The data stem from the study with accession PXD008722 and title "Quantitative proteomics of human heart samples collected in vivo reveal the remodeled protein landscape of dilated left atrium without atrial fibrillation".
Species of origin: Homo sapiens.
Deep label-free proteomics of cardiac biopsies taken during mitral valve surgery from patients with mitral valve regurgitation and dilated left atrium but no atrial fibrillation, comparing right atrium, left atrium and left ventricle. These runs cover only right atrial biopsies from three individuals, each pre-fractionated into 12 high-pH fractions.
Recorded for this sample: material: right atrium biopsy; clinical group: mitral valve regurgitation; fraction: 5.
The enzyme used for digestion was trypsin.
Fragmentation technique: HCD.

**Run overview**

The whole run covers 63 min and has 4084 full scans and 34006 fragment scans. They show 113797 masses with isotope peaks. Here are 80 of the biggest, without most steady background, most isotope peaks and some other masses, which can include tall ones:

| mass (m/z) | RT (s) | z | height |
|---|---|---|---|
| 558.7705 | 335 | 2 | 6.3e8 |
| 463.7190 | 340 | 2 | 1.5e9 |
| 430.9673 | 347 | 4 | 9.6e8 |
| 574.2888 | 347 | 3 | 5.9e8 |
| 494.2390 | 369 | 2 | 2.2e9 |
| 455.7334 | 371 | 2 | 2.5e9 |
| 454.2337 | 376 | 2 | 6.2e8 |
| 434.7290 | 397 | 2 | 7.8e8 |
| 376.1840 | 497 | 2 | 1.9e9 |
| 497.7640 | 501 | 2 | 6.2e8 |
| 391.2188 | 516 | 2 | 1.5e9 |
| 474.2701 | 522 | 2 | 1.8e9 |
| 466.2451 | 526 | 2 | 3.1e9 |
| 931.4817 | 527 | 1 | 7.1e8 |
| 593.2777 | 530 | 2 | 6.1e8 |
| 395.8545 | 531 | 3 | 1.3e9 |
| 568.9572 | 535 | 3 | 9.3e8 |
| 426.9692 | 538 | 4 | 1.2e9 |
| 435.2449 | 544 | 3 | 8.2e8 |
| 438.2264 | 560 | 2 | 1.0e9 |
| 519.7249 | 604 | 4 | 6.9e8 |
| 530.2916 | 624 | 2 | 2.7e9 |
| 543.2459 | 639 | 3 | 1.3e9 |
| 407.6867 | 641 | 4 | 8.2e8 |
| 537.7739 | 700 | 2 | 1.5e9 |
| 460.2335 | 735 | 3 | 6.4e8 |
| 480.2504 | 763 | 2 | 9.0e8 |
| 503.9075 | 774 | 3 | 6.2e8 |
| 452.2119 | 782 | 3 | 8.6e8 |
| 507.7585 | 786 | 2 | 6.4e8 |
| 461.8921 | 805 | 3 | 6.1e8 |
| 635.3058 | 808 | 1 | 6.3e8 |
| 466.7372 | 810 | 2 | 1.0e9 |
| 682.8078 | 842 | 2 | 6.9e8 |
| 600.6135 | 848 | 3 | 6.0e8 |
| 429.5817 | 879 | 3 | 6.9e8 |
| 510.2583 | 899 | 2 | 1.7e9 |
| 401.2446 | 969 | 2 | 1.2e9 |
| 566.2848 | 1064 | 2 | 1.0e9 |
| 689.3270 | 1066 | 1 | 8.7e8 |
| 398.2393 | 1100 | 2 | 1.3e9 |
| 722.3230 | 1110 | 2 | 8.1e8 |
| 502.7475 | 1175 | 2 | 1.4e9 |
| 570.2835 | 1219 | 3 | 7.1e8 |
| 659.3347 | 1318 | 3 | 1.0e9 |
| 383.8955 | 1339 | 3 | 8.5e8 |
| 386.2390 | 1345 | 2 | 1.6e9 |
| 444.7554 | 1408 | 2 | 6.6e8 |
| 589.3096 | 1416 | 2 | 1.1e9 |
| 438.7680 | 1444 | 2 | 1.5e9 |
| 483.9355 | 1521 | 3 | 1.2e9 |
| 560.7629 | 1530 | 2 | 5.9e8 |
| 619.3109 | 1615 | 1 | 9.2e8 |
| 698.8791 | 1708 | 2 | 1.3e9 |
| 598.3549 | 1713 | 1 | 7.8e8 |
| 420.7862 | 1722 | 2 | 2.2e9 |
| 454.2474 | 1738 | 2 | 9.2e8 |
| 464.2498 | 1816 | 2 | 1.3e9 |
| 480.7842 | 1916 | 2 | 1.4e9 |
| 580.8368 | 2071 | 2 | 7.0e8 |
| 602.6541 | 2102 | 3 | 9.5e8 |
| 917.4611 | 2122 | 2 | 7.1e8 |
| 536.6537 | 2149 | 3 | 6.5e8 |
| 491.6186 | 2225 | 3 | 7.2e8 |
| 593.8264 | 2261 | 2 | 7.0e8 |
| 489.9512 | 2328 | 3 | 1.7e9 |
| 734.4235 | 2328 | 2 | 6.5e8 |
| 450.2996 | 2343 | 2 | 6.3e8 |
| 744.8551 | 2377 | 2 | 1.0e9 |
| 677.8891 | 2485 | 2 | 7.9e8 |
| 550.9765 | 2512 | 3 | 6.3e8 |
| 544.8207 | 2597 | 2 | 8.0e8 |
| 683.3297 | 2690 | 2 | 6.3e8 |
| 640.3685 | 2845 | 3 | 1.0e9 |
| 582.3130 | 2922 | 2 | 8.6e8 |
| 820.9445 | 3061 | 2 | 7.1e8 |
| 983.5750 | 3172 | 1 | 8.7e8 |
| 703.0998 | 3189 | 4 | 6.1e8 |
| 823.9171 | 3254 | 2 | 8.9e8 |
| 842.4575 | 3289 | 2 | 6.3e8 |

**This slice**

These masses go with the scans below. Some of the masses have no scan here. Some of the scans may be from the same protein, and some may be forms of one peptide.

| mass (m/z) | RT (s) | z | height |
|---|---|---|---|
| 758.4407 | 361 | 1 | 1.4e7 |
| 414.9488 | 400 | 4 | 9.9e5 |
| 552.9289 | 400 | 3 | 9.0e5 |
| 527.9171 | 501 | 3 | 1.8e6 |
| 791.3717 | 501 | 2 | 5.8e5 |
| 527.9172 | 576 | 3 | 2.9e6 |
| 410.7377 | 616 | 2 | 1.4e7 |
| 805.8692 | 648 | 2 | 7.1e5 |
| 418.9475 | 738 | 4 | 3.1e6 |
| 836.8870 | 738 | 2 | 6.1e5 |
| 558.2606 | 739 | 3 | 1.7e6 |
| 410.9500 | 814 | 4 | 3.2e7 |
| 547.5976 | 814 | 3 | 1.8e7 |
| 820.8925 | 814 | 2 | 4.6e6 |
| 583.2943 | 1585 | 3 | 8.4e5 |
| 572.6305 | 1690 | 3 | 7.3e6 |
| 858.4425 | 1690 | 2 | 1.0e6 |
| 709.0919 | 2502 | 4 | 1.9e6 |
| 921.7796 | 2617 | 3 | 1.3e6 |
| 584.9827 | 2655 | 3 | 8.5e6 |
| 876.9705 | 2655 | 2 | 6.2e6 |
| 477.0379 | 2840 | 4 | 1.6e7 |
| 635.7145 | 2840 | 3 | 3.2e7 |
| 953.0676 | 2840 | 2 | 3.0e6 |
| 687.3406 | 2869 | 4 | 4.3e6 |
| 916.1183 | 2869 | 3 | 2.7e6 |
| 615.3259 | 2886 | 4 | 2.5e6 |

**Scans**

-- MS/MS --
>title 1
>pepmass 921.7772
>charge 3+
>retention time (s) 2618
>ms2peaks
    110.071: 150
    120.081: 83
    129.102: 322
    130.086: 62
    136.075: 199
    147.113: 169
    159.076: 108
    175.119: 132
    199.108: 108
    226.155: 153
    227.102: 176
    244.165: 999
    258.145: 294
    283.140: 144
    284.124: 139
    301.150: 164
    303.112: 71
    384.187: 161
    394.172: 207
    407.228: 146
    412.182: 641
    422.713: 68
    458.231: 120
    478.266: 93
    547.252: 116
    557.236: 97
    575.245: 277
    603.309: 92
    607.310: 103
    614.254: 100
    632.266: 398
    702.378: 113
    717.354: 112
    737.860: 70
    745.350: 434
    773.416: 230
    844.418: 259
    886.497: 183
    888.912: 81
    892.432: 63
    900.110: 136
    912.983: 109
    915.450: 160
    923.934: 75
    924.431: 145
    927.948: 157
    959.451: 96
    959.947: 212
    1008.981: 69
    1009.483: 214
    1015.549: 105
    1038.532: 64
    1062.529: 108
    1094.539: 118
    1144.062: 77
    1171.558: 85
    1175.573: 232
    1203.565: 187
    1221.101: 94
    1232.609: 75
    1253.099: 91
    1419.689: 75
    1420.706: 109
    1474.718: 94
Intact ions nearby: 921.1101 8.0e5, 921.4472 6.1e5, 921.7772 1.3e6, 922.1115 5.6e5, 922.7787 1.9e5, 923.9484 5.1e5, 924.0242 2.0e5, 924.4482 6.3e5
Best match: TGVVTDGVKHSM[+15.9949]N[+0.9840]PFC[+57.0215]EIAVEEAVR picked at isotope +1
Assignment confidence: probable, 90%
Source protein: Electron transfer flavoprotein subunit beta (ETFB, P38117)
Fragment matches:
175.119,y1
603.309,y5
702.378,y6
773.416,y7
886.497,y8
1015.549,y9
1175.573,y10
1419.689,y12
1203.565,y21++
1253.099,y22++
159.076,b2
258.145,b3
1171.558,y21-CH4SO++
900.110,prec-CH4SO+++
110.071,Imm-H
120.081,Imm-F

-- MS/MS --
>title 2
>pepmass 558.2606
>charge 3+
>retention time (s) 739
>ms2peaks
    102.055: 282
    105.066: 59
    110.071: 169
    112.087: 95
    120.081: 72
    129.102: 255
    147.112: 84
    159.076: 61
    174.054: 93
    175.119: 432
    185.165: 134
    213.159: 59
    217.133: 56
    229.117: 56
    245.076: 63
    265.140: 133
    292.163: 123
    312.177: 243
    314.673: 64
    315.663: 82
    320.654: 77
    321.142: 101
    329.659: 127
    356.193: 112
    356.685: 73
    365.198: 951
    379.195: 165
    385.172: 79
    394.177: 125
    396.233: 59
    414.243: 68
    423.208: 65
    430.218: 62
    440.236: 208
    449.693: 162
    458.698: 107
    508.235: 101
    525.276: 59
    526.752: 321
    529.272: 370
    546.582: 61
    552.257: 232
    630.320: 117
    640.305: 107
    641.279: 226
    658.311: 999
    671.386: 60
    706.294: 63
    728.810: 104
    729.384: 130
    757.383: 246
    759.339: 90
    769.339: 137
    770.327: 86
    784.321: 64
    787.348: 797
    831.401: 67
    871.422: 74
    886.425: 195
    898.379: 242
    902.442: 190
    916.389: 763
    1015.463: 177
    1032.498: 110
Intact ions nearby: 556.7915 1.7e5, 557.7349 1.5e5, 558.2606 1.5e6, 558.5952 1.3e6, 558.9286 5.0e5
Best match: RKEDEVEEW[+31.9898]QHR
Assignment confidence: probable, 85%
Source protein: Ezrin (EZR, P15311)
Fragment matches:
175.119,y1
312.177,y2
440.236,y3
787.348,y5
394.177,y5++
916.389,y6
458.698,y6++
414.243,b3
529.272,b4
265.140,b4++
658.311,b5
329.659,b5++
757.383,b6
379.195,b6++
886.425,b7
1015.463,b8
508.235,b8++
423.208,y3-NH3
321.142,y4-NH3++
769.339,y5-H2O
770.327,y5-NH3
385.172,y5-H2O++
898.379,y6-H2O
449.693,y6-H2O++
396.233,b3-H2O
640.305,b5-H2O
320.654,b5-H2O++
630.320,a5
729.384,a6
552.257,prec-H2O+++
229.117,EV internal
245.076,ED internal
102.055,Imm-E
110.071,Imm-H
112.087,Imm-R-NH3

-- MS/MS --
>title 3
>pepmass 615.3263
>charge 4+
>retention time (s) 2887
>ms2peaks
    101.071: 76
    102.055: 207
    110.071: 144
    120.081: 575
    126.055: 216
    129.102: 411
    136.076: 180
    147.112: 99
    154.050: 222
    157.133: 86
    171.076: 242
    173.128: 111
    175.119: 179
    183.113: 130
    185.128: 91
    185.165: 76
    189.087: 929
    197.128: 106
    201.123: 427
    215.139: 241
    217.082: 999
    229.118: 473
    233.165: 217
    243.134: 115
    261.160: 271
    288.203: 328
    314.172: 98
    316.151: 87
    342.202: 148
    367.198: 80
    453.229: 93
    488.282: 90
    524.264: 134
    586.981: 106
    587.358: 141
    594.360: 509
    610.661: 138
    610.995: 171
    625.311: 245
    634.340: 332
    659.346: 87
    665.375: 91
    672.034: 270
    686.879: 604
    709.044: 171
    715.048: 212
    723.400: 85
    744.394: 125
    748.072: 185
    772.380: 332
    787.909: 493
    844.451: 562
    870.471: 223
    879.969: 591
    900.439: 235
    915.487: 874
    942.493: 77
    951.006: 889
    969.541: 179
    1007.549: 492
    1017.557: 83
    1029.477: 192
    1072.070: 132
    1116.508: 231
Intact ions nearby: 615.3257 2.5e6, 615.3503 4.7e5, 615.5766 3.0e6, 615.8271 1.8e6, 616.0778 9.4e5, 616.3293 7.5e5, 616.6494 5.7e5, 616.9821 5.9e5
Best match: SEVELAAALSDKRGLESDVAELR
Assignment confidence: confident, 99%
Source protein: Lamin-B2 (LMNB2, Q03252)
Fragment matches:
175.119,y1
288.203,y2
488.282,y4
686.879,y12++
744.394,y13++
787.909,y14++
844.451,y15++
879.969,y16++
586.981,y16+++
915.487,y17++
610.661,y17+++
951.006,y18++
634.340,y18+++
1007.549,y19++
672.034,y19+++
1072.070,y20++
715.048,y20+++
748.072,y21+++
217.082,b2
316.151,b3
772.380,y7-NH3
900.439,y8-H2O
942.493,y18-NH3++
189.087,a2
157.133,LA-CO internal
173.128,LS-CO internal
183.113,LS-H2O internal
185.128,LA internal
201.123,LS internal
215.139,EL-CO internal
229.118,EV internal
243.134,EL internal
314.172,ELA internal
342.202,VEL internal
102.055,Imm-E
610.995,y17+++ isotope

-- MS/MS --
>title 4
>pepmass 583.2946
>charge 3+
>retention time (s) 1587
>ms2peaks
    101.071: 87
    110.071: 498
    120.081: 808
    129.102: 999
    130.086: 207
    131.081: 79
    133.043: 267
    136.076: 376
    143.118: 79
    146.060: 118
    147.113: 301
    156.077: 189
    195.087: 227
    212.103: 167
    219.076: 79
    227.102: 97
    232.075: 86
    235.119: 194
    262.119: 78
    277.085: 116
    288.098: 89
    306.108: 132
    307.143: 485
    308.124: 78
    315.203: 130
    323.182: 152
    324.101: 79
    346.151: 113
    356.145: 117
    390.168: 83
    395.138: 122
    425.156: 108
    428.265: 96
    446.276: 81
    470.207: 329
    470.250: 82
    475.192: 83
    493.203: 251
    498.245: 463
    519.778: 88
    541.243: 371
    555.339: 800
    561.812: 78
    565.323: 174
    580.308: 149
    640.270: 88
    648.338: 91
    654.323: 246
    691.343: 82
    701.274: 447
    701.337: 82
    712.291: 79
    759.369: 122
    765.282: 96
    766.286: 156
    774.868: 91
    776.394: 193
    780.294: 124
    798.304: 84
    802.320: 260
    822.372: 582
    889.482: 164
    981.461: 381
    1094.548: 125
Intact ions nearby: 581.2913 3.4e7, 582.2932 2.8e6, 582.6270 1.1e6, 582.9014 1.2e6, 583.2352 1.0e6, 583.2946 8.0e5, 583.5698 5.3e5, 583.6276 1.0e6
Best match: KAFSGYLGTDQSKW[+31.9898]K
Assignment confidence: possible, 40%
Source protein: S-formylglutathione hydrolase (ESD, P10768), if the peptide is right
Fragment matches:
147.113,y1
580.308,y4
981.461,y8
1094.548,y9
701.337,y12++
774.868,y13++
654.323,b6
129.102,y1-H2O
130.086,y1-NH3
691.343,y5-NH3
308.124,SGY internal
101.071,Imm-Q
120.081,Imm-F
136.076,Imm-Y

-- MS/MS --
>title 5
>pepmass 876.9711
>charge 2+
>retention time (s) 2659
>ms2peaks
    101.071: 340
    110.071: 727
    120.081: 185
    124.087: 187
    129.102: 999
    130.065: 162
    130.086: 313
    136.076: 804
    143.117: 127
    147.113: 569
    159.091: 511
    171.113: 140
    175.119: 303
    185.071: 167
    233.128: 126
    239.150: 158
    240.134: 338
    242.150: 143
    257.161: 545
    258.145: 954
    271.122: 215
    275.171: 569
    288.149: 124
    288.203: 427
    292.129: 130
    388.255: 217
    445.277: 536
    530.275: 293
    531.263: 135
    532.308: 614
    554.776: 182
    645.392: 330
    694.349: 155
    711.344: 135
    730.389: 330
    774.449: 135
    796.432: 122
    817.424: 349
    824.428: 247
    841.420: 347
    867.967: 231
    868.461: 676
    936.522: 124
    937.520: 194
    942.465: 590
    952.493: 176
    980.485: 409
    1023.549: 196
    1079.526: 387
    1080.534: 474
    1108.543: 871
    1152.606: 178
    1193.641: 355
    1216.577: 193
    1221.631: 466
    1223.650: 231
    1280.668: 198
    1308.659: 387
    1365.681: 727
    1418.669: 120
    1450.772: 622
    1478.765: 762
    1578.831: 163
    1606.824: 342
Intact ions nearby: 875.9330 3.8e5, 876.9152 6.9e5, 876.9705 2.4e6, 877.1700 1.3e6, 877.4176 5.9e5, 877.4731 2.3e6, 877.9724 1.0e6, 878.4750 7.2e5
Best match: MRLESLSYQLSGLQK
Assignment confidence: confident, 99%
Source protein: Lamin-B2 (LMNB2, Q03252)
Fragment matches:
147.113,y1
275.171,y2
388.255,y3
445.277,y4
532.308,y5
645.392,y6
936.522,y8
1023.549,y9
288.149,b2
530.275,b4
730.389,b6
817.424,b7
980.485,b8
1108.543,b9
554.776,b9++
1221.631,b10
1308.659,b11
1365.681,b12
1478.765,b13
1606.824,b14
129.102,y1-H2O
130.086,y1-NH3
257.161,y2-H2O
258.145,y2-NH3
271.122,b2-NH3
952.493,a8
1193.641,a10
1280.668,a11
1450.772,a13
1578.831,a14
867.967,prec-H2O++
868.461,prec-NH3++
143.117,GL-CO internal
171.113,GL internal
242.150,QL internal
292.129,YQ internal
101.071,Imm-Q
136.076,Imm-Y

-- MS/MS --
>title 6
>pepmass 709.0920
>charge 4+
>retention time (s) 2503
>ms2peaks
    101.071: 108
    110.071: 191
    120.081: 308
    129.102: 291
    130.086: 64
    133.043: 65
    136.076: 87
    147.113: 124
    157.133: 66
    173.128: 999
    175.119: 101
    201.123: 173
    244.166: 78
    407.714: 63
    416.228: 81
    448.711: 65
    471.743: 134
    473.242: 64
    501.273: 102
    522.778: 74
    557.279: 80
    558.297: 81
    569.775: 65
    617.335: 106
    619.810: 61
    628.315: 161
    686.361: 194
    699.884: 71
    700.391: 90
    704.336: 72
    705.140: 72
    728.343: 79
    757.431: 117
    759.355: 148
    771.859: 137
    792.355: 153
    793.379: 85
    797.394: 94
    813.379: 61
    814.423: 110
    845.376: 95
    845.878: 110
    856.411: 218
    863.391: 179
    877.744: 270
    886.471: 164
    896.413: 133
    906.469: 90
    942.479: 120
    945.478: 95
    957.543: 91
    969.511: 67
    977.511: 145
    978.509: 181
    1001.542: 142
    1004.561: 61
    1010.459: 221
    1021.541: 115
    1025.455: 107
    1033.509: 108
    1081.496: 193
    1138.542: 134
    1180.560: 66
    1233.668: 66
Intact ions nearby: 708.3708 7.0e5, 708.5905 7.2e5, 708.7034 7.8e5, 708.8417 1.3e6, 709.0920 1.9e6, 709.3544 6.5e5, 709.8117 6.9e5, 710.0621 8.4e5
Best match: SIPLRGFDQQM[+15.9949]SSMVIEHMASHGTR picked at isotope +2
Assignment confidence: confident, 98%
Source protein: Thioredoxin reductase 2, mitochondrial (TXNRD2, Q9NNW7)
Fragment matches:
175.119,y1
557.279,y5
628.315,y6
759.355,y7
896.413,y8
448.711,y8++
1025.455,y9
1138.542,y10
569.775,y10++
728.343,y13++
771.859,y14++
845.376,y15++
877.744,y23+++
201.123,b2
886.471,b8
813.379,y15-CH4SO++
173.128,a2
704.336,prec-NH3++++
473.242,MVIE internal
686.361,PLRGFD internal
101.071,Imm-Q
110.071,Imm-H
120.081,Imm-F
845.878,y15++ isotope

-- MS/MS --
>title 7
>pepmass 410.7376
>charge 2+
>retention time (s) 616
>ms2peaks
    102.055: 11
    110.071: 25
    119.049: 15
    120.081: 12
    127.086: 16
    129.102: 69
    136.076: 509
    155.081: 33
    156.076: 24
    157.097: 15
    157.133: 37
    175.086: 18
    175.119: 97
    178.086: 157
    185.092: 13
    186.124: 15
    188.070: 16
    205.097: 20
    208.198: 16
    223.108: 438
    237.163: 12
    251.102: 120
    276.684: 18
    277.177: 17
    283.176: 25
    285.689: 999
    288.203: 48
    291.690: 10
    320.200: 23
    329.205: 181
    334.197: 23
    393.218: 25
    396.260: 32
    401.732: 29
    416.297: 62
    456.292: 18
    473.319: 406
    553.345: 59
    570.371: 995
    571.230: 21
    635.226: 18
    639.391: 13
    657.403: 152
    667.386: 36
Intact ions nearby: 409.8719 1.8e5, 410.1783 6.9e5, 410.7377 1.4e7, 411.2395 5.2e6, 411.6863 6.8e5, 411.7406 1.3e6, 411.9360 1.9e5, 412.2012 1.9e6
Best match: YSPGKLR
Assignment confidence: confident, 99%
Source protein: Matrix-remodeling-associated protein 7 (MXRA7, P84157)
Fragment matches:
175.119,y1
288.203,y2
416.297,y3
473.319,y4
237.163,y4++
570.371,y5
285.689,y5++
657.403,y6
329.205,y6++
251.102,b2
456.292,y4-NH3
553.345,y5-NH3
277.177,y5-NH3++
639.391,y6-H2O
320.200,y6-H2O++
223.108,a2
401.732,prec-H2O++
127.086,PG-CO internal
155.081,PG internal
157.097,SP-CO internal
185.092,SP internal
186.124,GK internal
283.176,PGK internal
396.260,PGKL internal
136.076,Imm-Y

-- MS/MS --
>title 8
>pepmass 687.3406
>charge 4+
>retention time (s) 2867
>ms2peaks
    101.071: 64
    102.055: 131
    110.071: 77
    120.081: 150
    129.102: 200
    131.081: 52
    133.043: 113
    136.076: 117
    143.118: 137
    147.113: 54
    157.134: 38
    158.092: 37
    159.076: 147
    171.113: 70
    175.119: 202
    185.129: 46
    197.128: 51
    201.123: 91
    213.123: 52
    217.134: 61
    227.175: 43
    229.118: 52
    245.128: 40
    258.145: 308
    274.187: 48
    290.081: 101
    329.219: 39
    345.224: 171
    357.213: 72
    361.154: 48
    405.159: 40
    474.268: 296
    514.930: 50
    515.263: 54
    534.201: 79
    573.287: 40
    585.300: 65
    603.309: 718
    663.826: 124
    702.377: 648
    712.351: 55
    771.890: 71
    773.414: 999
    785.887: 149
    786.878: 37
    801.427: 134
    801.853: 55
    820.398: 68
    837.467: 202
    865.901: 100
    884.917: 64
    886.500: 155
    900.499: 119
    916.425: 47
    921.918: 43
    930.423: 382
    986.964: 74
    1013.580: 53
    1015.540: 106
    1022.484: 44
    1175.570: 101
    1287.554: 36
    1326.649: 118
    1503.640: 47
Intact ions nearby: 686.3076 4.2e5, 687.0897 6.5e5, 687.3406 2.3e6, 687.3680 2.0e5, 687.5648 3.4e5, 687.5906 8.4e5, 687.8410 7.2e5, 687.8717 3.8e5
Best match: TGVVTDGVKHSMNPFC[+57.0215]EIAVEEAVR picked at isotope +1
Assignment confidence: confident, 99%
Source protein: Electron transfer flavoprotein subunit beta (ETFB, P38117)
Fragment matches:
175.119,y1
274.187,y2
345.224,y3
474.268,y4
603.309,y5
702.377,y6
773.414,y7
886.500,y8
1015.540,y9
1175.570,y10
159.076,b2
258.145,b3
357.213,b4
573.287,b6
1326.649,b13
663.826,b13++
712.351,b14++
785.887,b15++
865.901,b16++
930.423,b17++
986.964,b18++
1022.484,b19++
158.092,y1-NH3
585.300,y5-H2O
921.918,b17-NH3++
131.081,a2
329.219,a4
143.118,AV-CO internal
157.134,IA-CO internal
171.113,AV internal
185.129,IA internal
201.123,VT internal
217.134,PF-CO internal
229.118,VE internal
245.128,PF internal
290.081,C[+57.0215]E internal
405.159,PFC[+57.0215] internal
534.201,PFC[+57.0215]E internal
102.055,Imm-E
110.071,Imm-H
120.081,Imm-F
133.043,Imm-C(cam)

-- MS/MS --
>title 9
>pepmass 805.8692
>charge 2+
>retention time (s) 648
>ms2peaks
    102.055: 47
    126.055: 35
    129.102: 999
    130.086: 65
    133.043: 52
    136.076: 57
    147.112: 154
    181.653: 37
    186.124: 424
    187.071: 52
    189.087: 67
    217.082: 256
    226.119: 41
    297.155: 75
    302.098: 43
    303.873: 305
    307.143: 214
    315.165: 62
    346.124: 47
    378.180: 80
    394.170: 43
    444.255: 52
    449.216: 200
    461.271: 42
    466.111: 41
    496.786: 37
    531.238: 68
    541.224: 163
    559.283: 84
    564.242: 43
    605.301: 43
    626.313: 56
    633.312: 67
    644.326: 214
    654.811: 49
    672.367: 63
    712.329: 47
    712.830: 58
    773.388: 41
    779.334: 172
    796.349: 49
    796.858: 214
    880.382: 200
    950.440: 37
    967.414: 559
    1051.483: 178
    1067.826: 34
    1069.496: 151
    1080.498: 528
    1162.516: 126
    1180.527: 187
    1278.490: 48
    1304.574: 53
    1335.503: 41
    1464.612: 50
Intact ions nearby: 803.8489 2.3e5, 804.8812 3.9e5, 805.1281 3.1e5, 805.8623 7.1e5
Best match: SEEGKLSTSQDAAC[+57.0215]K
Assignment confidence: confident, 99%
Source protein: Serine/threonine-protein phosphatase 6 regulatory subunit 3 (PPP6R3, Q5H9R7)
Fragment matches:
147.112,y1
307.143,y2
378.180,y3
449.216,y4
564.242,y5
779.334,y7
880.382,y8
967.414,y9
1080.498,y10
633.312,y12++
217.082,b2
346.124,b3
531.238,b5
644.326,b6
1162.516,b11
1464.612,b14
129.102,y1-H2O
130.086,y1-NH3
626.313,b6-H2O
189.087,a2
796.858,prec-H2O++
186.124,GK internal
187.071,EG internal
297.155,EGK-H2O internal
315.165,EGK internal
102.055,Imm-E
133.043,Imm-C(cam)

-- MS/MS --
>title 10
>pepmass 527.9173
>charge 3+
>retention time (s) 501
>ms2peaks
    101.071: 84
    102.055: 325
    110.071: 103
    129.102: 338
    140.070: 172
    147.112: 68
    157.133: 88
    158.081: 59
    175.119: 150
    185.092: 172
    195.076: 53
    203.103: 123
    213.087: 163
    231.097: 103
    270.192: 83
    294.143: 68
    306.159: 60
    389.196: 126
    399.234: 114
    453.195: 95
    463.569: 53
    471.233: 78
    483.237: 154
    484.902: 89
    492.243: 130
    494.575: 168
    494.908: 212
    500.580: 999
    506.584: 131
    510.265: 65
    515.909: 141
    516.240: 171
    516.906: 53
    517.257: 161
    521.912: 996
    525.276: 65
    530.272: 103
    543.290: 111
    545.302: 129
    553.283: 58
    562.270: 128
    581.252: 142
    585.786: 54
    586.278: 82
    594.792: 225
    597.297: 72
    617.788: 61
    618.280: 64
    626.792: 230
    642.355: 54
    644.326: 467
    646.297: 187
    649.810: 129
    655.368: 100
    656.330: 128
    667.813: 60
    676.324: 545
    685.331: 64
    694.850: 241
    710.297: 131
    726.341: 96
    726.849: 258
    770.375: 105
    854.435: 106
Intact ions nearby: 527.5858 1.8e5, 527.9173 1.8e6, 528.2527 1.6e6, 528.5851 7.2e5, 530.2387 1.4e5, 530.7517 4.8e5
Best match: ETVEREKEQM[+15.9949]MR
Assignment confidence: probable, 85%
Other contenders: ETVEREKEQMM[+15.9949]R (unlikely, 10%)
Too few site-determining ions to place the modification firmly.
Source protein: Ezrin (EZR, P15311)
Fragment matches (first sequence):
175.119,y1
306.159,y2
453.195,y3
581.252,y4
710.297,y5
562.270,y8++
626.792,y9++
676.324,y10++
726.849,y11++
484.902,y11+++
231.097,b2
389.196,y3-CH4SO
517.257,y4-CH4SO
646.297,y5-CH4SO
530.272,y8-CH4SO++
594.792,y9-CH4SO++
617.788,y9-H2O++
618.280,y9-NH3++
644.326,y10-CH4SO++
667.813,y10-NH3++
694.850,y11-CH4SO++
213.087,b2-H2O
597.297,b5-H2O
726.341,b6-H2O
854.435,b7-H2O
492.243,b8-H2O++
102.055,a1
203.103,a2
506.584,prec-CH4SO+++
521.912,prec-H2O+++
543.290,EREK internal
101.071,Imm-Q

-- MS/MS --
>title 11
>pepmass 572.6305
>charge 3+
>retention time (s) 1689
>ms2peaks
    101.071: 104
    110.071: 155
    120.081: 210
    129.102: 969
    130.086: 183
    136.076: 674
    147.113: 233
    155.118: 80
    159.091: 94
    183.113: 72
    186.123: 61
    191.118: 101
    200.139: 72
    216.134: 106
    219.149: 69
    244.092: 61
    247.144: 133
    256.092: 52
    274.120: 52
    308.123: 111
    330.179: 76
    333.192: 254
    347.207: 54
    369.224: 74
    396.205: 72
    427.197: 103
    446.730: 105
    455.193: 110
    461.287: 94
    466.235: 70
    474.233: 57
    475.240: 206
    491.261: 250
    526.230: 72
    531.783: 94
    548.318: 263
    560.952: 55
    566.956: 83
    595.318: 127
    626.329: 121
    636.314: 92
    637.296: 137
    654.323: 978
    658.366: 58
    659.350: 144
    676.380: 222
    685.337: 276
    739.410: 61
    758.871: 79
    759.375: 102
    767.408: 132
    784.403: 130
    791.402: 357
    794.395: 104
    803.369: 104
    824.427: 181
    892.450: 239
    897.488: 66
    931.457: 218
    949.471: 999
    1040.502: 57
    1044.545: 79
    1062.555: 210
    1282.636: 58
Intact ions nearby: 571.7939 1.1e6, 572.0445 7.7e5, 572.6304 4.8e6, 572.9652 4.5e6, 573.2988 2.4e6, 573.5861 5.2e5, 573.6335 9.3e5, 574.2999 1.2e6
Best match: KAFSGYLGTDQSKWK
Assignment confidence: confident, 99%
Source protein: S-formylglutathione hydrolase (ESD, P10768)
Fragment matches:
147.113,y1
333.192,y2
461.287,y3
548.318,y4
676.380,y5
791.402,y6
396.205,y6++
892.450,y7
446.730,y7++
949.471,y8
475.240,y8++
1062.555,y9
531.783,y9++
1282.636,y11
685.337,y12++
758.871,y13++
794.395,y14++
200.139,b2
347.207,b3
491.261,b5
654.323,b6
767.408,b7
824.427,b8
1040.502,b10
129.102,y1-H2O
130.086,y1-NH3
658.366,y5-H2O
659.350,y5-NH3
931.457,y8-H2O
466.235,y8-H2O++
1044.545,y9-H2O
183.113,b2-NH3
330.179,b3-NH3
474.233,b5-NH3
636.314,b6-H2O
637.296,b6-NH3
626.329,a6
739.410,a7
566.956,prec-NH3+++
216.134,SK internal
244.092,DQ internal
308.123,SGY internal
455.193,FSGY internal
101.071,Imm-Q
120.081,Imm-F
136.076,Imm-Y
159.091,Imm-W
759.375,y13++ isotope

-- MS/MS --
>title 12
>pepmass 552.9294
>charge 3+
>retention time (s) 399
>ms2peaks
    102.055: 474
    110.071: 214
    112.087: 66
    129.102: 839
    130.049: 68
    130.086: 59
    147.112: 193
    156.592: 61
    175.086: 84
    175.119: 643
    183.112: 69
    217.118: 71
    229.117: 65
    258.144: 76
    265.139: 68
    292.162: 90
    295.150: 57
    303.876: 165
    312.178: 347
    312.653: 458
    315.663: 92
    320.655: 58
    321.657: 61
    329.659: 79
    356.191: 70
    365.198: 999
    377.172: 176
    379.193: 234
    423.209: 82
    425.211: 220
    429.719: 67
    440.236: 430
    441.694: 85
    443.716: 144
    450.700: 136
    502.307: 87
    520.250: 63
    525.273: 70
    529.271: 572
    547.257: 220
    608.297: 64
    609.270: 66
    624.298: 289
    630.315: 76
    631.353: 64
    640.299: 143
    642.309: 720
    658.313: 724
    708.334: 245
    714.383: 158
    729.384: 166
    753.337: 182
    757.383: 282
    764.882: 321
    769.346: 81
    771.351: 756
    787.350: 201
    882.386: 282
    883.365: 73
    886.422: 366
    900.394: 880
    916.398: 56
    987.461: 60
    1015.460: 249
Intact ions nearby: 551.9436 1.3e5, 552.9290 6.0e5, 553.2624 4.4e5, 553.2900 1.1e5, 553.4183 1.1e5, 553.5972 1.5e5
Relative to scan 2, this peptide measures about 15.99 Da lighter. Recurring here: that scan's b5++, b6, b6++, b7, b8, y1, y2 and y3. Moved by the same mass, divided by the ion's charge: that scan's y5 to 771.351, y6 to 900.394, y6++ to 450.700.
Best match: RKEDEVEEW[+15.9949]QHR
Assignment confidence: probable, 90%
Source protein: Ezrin (EZR, P15311)
Fragment matches:
175.119,y1
312.178,y2
156.592,y2++
440.236,y3
642.309,y4
321.657,y4++
771.351,y5
900.394,y6
450.700,y6++
529.271,b4
265.139,b4++
658.313,b5
329.659,b5++
757.383,b6
379.193,b6++
886.422,b7
443.716,b7++
1015.460,b8
609.270,b9++
295.150,y2-NH3
423.209,y3-NH3
624.298,y4-H2O
753.337,y5-H2O
377.172,y5-H2O++
882.386,y6-H2O
883.365,y6-NH3
441.694,y6-H2O++
640.299,b5-H2O
320.655,b5-H2O++
630.315,a5
729.384,a6
547.257,prec-NH3+++
229.117,EV internal
258.144,KE internal
102.055,Imm-E
110.071,Imm-H
112.087,Imm-R-NH3

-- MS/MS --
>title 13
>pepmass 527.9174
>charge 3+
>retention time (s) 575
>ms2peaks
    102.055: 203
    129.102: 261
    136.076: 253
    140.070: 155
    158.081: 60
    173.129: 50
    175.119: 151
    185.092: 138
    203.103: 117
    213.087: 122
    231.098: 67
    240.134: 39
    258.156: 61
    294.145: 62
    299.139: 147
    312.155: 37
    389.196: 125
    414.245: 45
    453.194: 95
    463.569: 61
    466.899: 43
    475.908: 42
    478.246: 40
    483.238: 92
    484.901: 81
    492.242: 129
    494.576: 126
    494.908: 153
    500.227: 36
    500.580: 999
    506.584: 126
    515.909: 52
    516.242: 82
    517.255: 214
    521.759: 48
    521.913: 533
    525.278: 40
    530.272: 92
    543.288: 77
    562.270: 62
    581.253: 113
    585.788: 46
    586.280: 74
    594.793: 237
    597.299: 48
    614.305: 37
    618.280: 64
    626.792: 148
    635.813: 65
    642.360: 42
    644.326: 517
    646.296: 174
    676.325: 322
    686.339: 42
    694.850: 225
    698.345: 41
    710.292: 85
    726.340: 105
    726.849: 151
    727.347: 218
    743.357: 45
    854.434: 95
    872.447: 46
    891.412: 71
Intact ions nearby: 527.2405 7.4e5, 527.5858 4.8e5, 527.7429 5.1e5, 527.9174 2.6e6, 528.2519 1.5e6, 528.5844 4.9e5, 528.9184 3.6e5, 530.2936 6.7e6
Same precursor as scan 10. Shared peaks include that scan's y3, y4, y5, y8++, y9++, y10++, y11++ and y11+++.
Best match: ETVEREKEQM[+15.9949]MR
Assignment confidence: possible, 50%
Other contenders: ETVEREKEQMM[+15.9949]R (possible, 45%)
Too few site-determining ions to place the modification firmly.
Source protein: Ezrin (EZR, P15311)
Fragment matches (first sequence):
175.119,y1
453.194,y3
581.253,y4
710.292,y5
562.270,y8++
626.792,y9++
676.325,y10++
726.849,y11++
484.901,y11+++
231.098,b2
872.447,b7
389.196,y3-CH4SO
517.255,y4-CH4SO
646.296,y5-CH4SO
530.272,y8-CH4SO++
594.793,y9-CH4SO++
618.280,y9-NH3++
644.326,y10-CH4SO++
694.850,y11-CH4SO++
213.087,b2-H2O
312.155,b3-H2O
597.299,b5-H2O
726.340,b6-H2O
854.434,b7-H2O
492.242,b8-H2O++
102.055,a1
203.103,a2
506.584,prec-CH4SO+++
521.913,prec-H2O+++
414.245,REK internal
543.288,EREK internal
727.347,y11++ isotope

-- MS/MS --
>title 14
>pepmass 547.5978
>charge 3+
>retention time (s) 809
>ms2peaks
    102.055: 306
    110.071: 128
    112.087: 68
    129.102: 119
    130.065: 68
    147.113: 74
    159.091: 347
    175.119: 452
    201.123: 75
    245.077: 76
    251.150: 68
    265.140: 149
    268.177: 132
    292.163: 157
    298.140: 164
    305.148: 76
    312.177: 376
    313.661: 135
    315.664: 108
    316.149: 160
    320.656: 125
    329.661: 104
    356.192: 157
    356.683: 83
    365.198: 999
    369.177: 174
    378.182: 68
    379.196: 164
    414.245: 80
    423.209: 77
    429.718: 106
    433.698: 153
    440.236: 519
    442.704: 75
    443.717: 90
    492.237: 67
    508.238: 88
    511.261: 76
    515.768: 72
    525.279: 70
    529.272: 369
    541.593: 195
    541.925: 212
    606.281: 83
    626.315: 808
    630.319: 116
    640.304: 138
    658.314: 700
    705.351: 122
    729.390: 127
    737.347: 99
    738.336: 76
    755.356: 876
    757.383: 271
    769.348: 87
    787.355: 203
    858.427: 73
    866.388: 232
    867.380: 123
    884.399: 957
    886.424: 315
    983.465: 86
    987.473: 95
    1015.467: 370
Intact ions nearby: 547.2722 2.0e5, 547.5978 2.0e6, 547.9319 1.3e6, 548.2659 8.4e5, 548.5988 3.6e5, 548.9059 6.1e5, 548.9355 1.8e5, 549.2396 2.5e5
Compared with scan 12, the neutral mass is about 15.99 Da lighter. Shared peaks include scan 12's b6, b6++, b7, b7++, b8, y1, y2 and y3. Shifted by that mass, divided by the ion's charge: scan 12's y4 to 626.315, y4++ to 313.661, y5 to 755.356, y6 to 884.399, y6++ to 442.704.
Best match: RKEDEVEEWQHR
Assignment confidence: confident, 99%
Source protein: Ezrin (EZR, P15311)
Fragment matches:
175.119,y1
312.177,y2
440.236,y3
626.315,y4
313.661,y4++
755.356,y5
378.182,y5++
884.399,y6
442.704,y6++
983.465,y7
492.237,y7++
414.245,b3
529.272,b4
265.140,b4++
658.314,b5
329.661,b5++
757.383,b6
379.196,b6++
886.424,b7
443.717,b7++
1015.467,b8
508.238,b8++
423.209,y3-NH3
305.148,y4-NH3++
737.347,y5-H2O
738.336,y5-NH3
369.177,y5-H2O++
866.388,y6-H2O
867.380,y6-NH3
433.698,y6-H2O++
268.177,b2-NH3
511.261,b4-H2O
640.304,b5-H2O
320.656,b5-H2O++
630.319,a5
729.390,a6
858.427,a7
987.473,a8
541.593,prec-H2O+++
541.925,prec-NH3+++
245.077,ED internal
102.055,Imm-E
110.071,Imm-H
112.087,Imm-R-NH3
159.091,Imm-W

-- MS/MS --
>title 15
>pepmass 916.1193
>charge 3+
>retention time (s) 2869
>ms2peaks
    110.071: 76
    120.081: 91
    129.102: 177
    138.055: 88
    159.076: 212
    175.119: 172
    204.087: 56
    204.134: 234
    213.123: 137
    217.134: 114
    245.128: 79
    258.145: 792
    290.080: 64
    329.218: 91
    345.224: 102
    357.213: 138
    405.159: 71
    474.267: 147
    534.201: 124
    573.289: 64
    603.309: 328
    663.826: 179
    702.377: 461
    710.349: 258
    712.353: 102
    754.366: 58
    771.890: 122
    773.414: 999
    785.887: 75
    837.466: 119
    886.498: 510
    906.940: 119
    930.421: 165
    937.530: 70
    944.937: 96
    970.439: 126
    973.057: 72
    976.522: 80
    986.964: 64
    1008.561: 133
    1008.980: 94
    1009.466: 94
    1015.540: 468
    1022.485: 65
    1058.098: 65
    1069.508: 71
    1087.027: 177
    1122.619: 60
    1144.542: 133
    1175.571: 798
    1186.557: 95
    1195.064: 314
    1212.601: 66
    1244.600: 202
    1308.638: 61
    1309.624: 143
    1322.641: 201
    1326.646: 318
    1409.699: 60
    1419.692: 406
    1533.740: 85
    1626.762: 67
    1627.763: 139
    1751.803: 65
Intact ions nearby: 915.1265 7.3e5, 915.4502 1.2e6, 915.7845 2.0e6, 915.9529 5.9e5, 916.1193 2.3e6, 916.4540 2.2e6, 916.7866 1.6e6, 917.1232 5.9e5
Best match: TGVVTDGVKHSMNPFC[+57.0215]EIAVEEAVR picked at isotope +1
Assignment confidence: confident, 99%
Source protein: Electron transfer flavoprotein subunit beta (ETFB, P38117)
Fragment matches:
175.119,y1
345.224,y3
474.267,y4
603.309,y5
702.377,y6
773.414,y7
886.498,y8
1015.540,y9
1175.571,y10
1322.641,y11
1419.692,y12
710.349,y12++
1533.740,y13
1751.803,y15
944.937,y16++
1008.980,y17++
1087.027,y19++
1144.542,y20++
1195.064,y21++
1244.600,y22++
159.076,b2
258.145,b3
357.213,b4
573.289,b6
1212.601,b12
1326.646,b13
663.826,b13++
712.353,b14++
785.887,b15++
930.421,b17++
986.964,b18++
1022.485,b19++
1186.557,y21-NH3++
976.522,b10-H2O
1308.638,b13-H2O
1309.624,b13-NH3
329.218,a4
217.134,PF-CO internal
245.128,PF internal
290.080,C[+57.0215]E internal
405.159,PFC[+57.0215] internal
534.201,PFC[+57.0215]E internal
110.071,Imm-H
120.081,Imm-F

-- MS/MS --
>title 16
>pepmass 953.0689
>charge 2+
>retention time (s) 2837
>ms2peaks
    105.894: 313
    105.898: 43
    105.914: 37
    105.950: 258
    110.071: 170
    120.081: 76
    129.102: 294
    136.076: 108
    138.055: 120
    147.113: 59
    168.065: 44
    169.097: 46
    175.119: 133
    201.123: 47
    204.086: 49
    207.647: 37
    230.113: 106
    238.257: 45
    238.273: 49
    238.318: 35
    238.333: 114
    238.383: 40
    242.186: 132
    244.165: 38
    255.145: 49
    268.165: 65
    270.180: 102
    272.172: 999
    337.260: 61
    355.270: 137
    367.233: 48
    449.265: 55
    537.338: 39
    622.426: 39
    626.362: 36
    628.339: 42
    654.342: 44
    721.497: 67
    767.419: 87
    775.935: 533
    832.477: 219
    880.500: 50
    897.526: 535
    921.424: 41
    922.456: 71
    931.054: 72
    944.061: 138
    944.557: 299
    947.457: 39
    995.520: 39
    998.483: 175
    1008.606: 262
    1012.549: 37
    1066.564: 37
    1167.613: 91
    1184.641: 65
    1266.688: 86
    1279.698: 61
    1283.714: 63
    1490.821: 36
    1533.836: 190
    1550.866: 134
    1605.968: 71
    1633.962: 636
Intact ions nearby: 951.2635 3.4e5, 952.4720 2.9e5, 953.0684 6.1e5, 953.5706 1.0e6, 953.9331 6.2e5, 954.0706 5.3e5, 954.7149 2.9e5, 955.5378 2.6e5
Best match: LKLPAVVTADLRLNEPR
Assignment confidence: confident, 99%
Source protein: Electron transfer flavoprotein subunit beta (ETFB, P38117)
Fragment matches:
175.119,y1
272.172,y2
628.339,y5
897.526,y7
1012.549,y8
1184.641,y10
1283.714,y11
1550.866,y14
775.935,y14++
832.477,y15++
242.186,b2
355.270,b3
622.426,b6
721.497,b7
1008.606,b10
1633.962,b15
255.145,y2-NH3
767.419,y6-NH3
880.500,y7-NH3
995.520,y8-NH3
1066.564,y9-NH3
1167.613,y10-NH3
1266.688,y11-NH3
1533.836,y14-NH3
337.260,b3-H2O
1605.968,a15
944.061,prec-H2O++
944.557,prec-NH3++
169.097,PA internal
201.123,VT internal
268.165,PAV internal
270.180,AVV internal
367.233,PAVV internal

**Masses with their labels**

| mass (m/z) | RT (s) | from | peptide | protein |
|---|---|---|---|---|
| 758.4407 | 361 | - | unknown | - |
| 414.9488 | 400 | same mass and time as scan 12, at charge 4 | RKEDEVEEW[+15.9949]QHR | EZR |
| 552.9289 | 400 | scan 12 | RKEDEVEEW[+15.9949]QHR | EZR |
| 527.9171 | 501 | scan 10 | ETVEREKEQM[+15.9949]MR (site uncertain) | EZR |
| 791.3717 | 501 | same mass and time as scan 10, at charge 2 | ETVEREKEQM[+15.9949]MR (site uncertain) | EZR |
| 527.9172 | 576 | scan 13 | ETVEREKEQM[+15.9949]MR (site uncertain) | EZR |
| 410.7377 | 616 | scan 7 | YSPGKLR | MXRA7 |
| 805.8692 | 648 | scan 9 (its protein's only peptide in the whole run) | SEEGKLSTSQDAAC[+57.0215]K | PPP6R3 (rests on one peptide) |
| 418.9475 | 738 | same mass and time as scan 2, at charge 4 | RKEDEVEEW[+31.9898]QHR | EZR |
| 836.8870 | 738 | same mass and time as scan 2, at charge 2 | RKEDEVEEW[+31.9898]QHR | EZR |
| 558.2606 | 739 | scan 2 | RKEDEVEEW[+31.9898]QHR | EZR |
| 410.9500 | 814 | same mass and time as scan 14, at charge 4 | RKEDEVEEWQHR | EZR |
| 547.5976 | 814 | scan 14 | RKEDEVEEWQHR | EZR |
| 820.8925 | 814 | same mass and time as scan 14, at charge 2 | RKEDEVEEWQHR | EZR |
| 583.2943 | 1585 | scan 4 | KAFSGYLGTDQSKW[+31.9898]K (only a guess) | ESD, if the peptide is right |
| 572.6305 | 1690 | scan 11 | KAFSGYLGTDQSKWK | ESD |
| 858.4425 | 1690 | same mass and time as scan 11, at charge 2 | KAFSGYLGTDQSKWK | ESD |
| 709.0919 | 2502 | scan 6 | SIPLRGFDQQM[+15.9949]SSMVIEHMASHGTR picked at isotope +2 | TXNRD2 |
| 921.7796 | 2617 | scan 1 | TGVVTDGVKHSM[+15.9949]N[+0.9840]PFC[+57.0215]EIAVEEAVR picked at isotope +1 | ETFB |
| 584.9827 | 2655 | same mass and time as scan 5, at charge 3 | MRLESLSYQLSGLQK | LMNB2 |
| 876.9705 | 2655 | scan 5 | MRLESLSYQLSGLQK | LMNB2 |
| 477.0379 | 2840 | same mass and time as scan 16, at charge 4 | LKLPAVVTADLRLNEPR | ETFB |
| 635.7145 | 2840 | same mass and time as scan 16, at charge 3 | LKLPAVVTADLRLNEPR | ETFB |
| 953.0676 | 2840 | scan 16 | LKLPAVVTADLRLNEPR | ETFB |
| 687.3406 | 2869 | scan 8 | TGVVTDGVKHSMNPFC[+57.0215]EIAVEEAVR picked at isotope +1 | ETFB |
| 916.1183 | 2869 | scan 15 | TGVVTDGVKHSMNPFC[+57.0215]EIAVEEAVR picked at isotope +1 | ETFB |
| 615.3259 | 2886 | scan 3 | SEVELAAALSDKRGLESDVAELR | LMNB2 |

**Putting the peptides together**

- Scans 1, 8, 15 and 16: 2 peptides of Electron transfer flavoprotein subunit beta (ETFB, P38117). These scans cover residues 27-51 and 175-191 of its 255 residues.
- Scans 2, 10, 12, 13 and 14: 2 peptides of Ezrin (EZR, P15311). These scans cover residues 331-342 and 437-448 of its 586 residues.
- Scans 3 and 5: 2 peptides of Lamin-B2 (LMNB2, Q03252). These scans cover residues 159-181 and 312-326 of its 620 residues.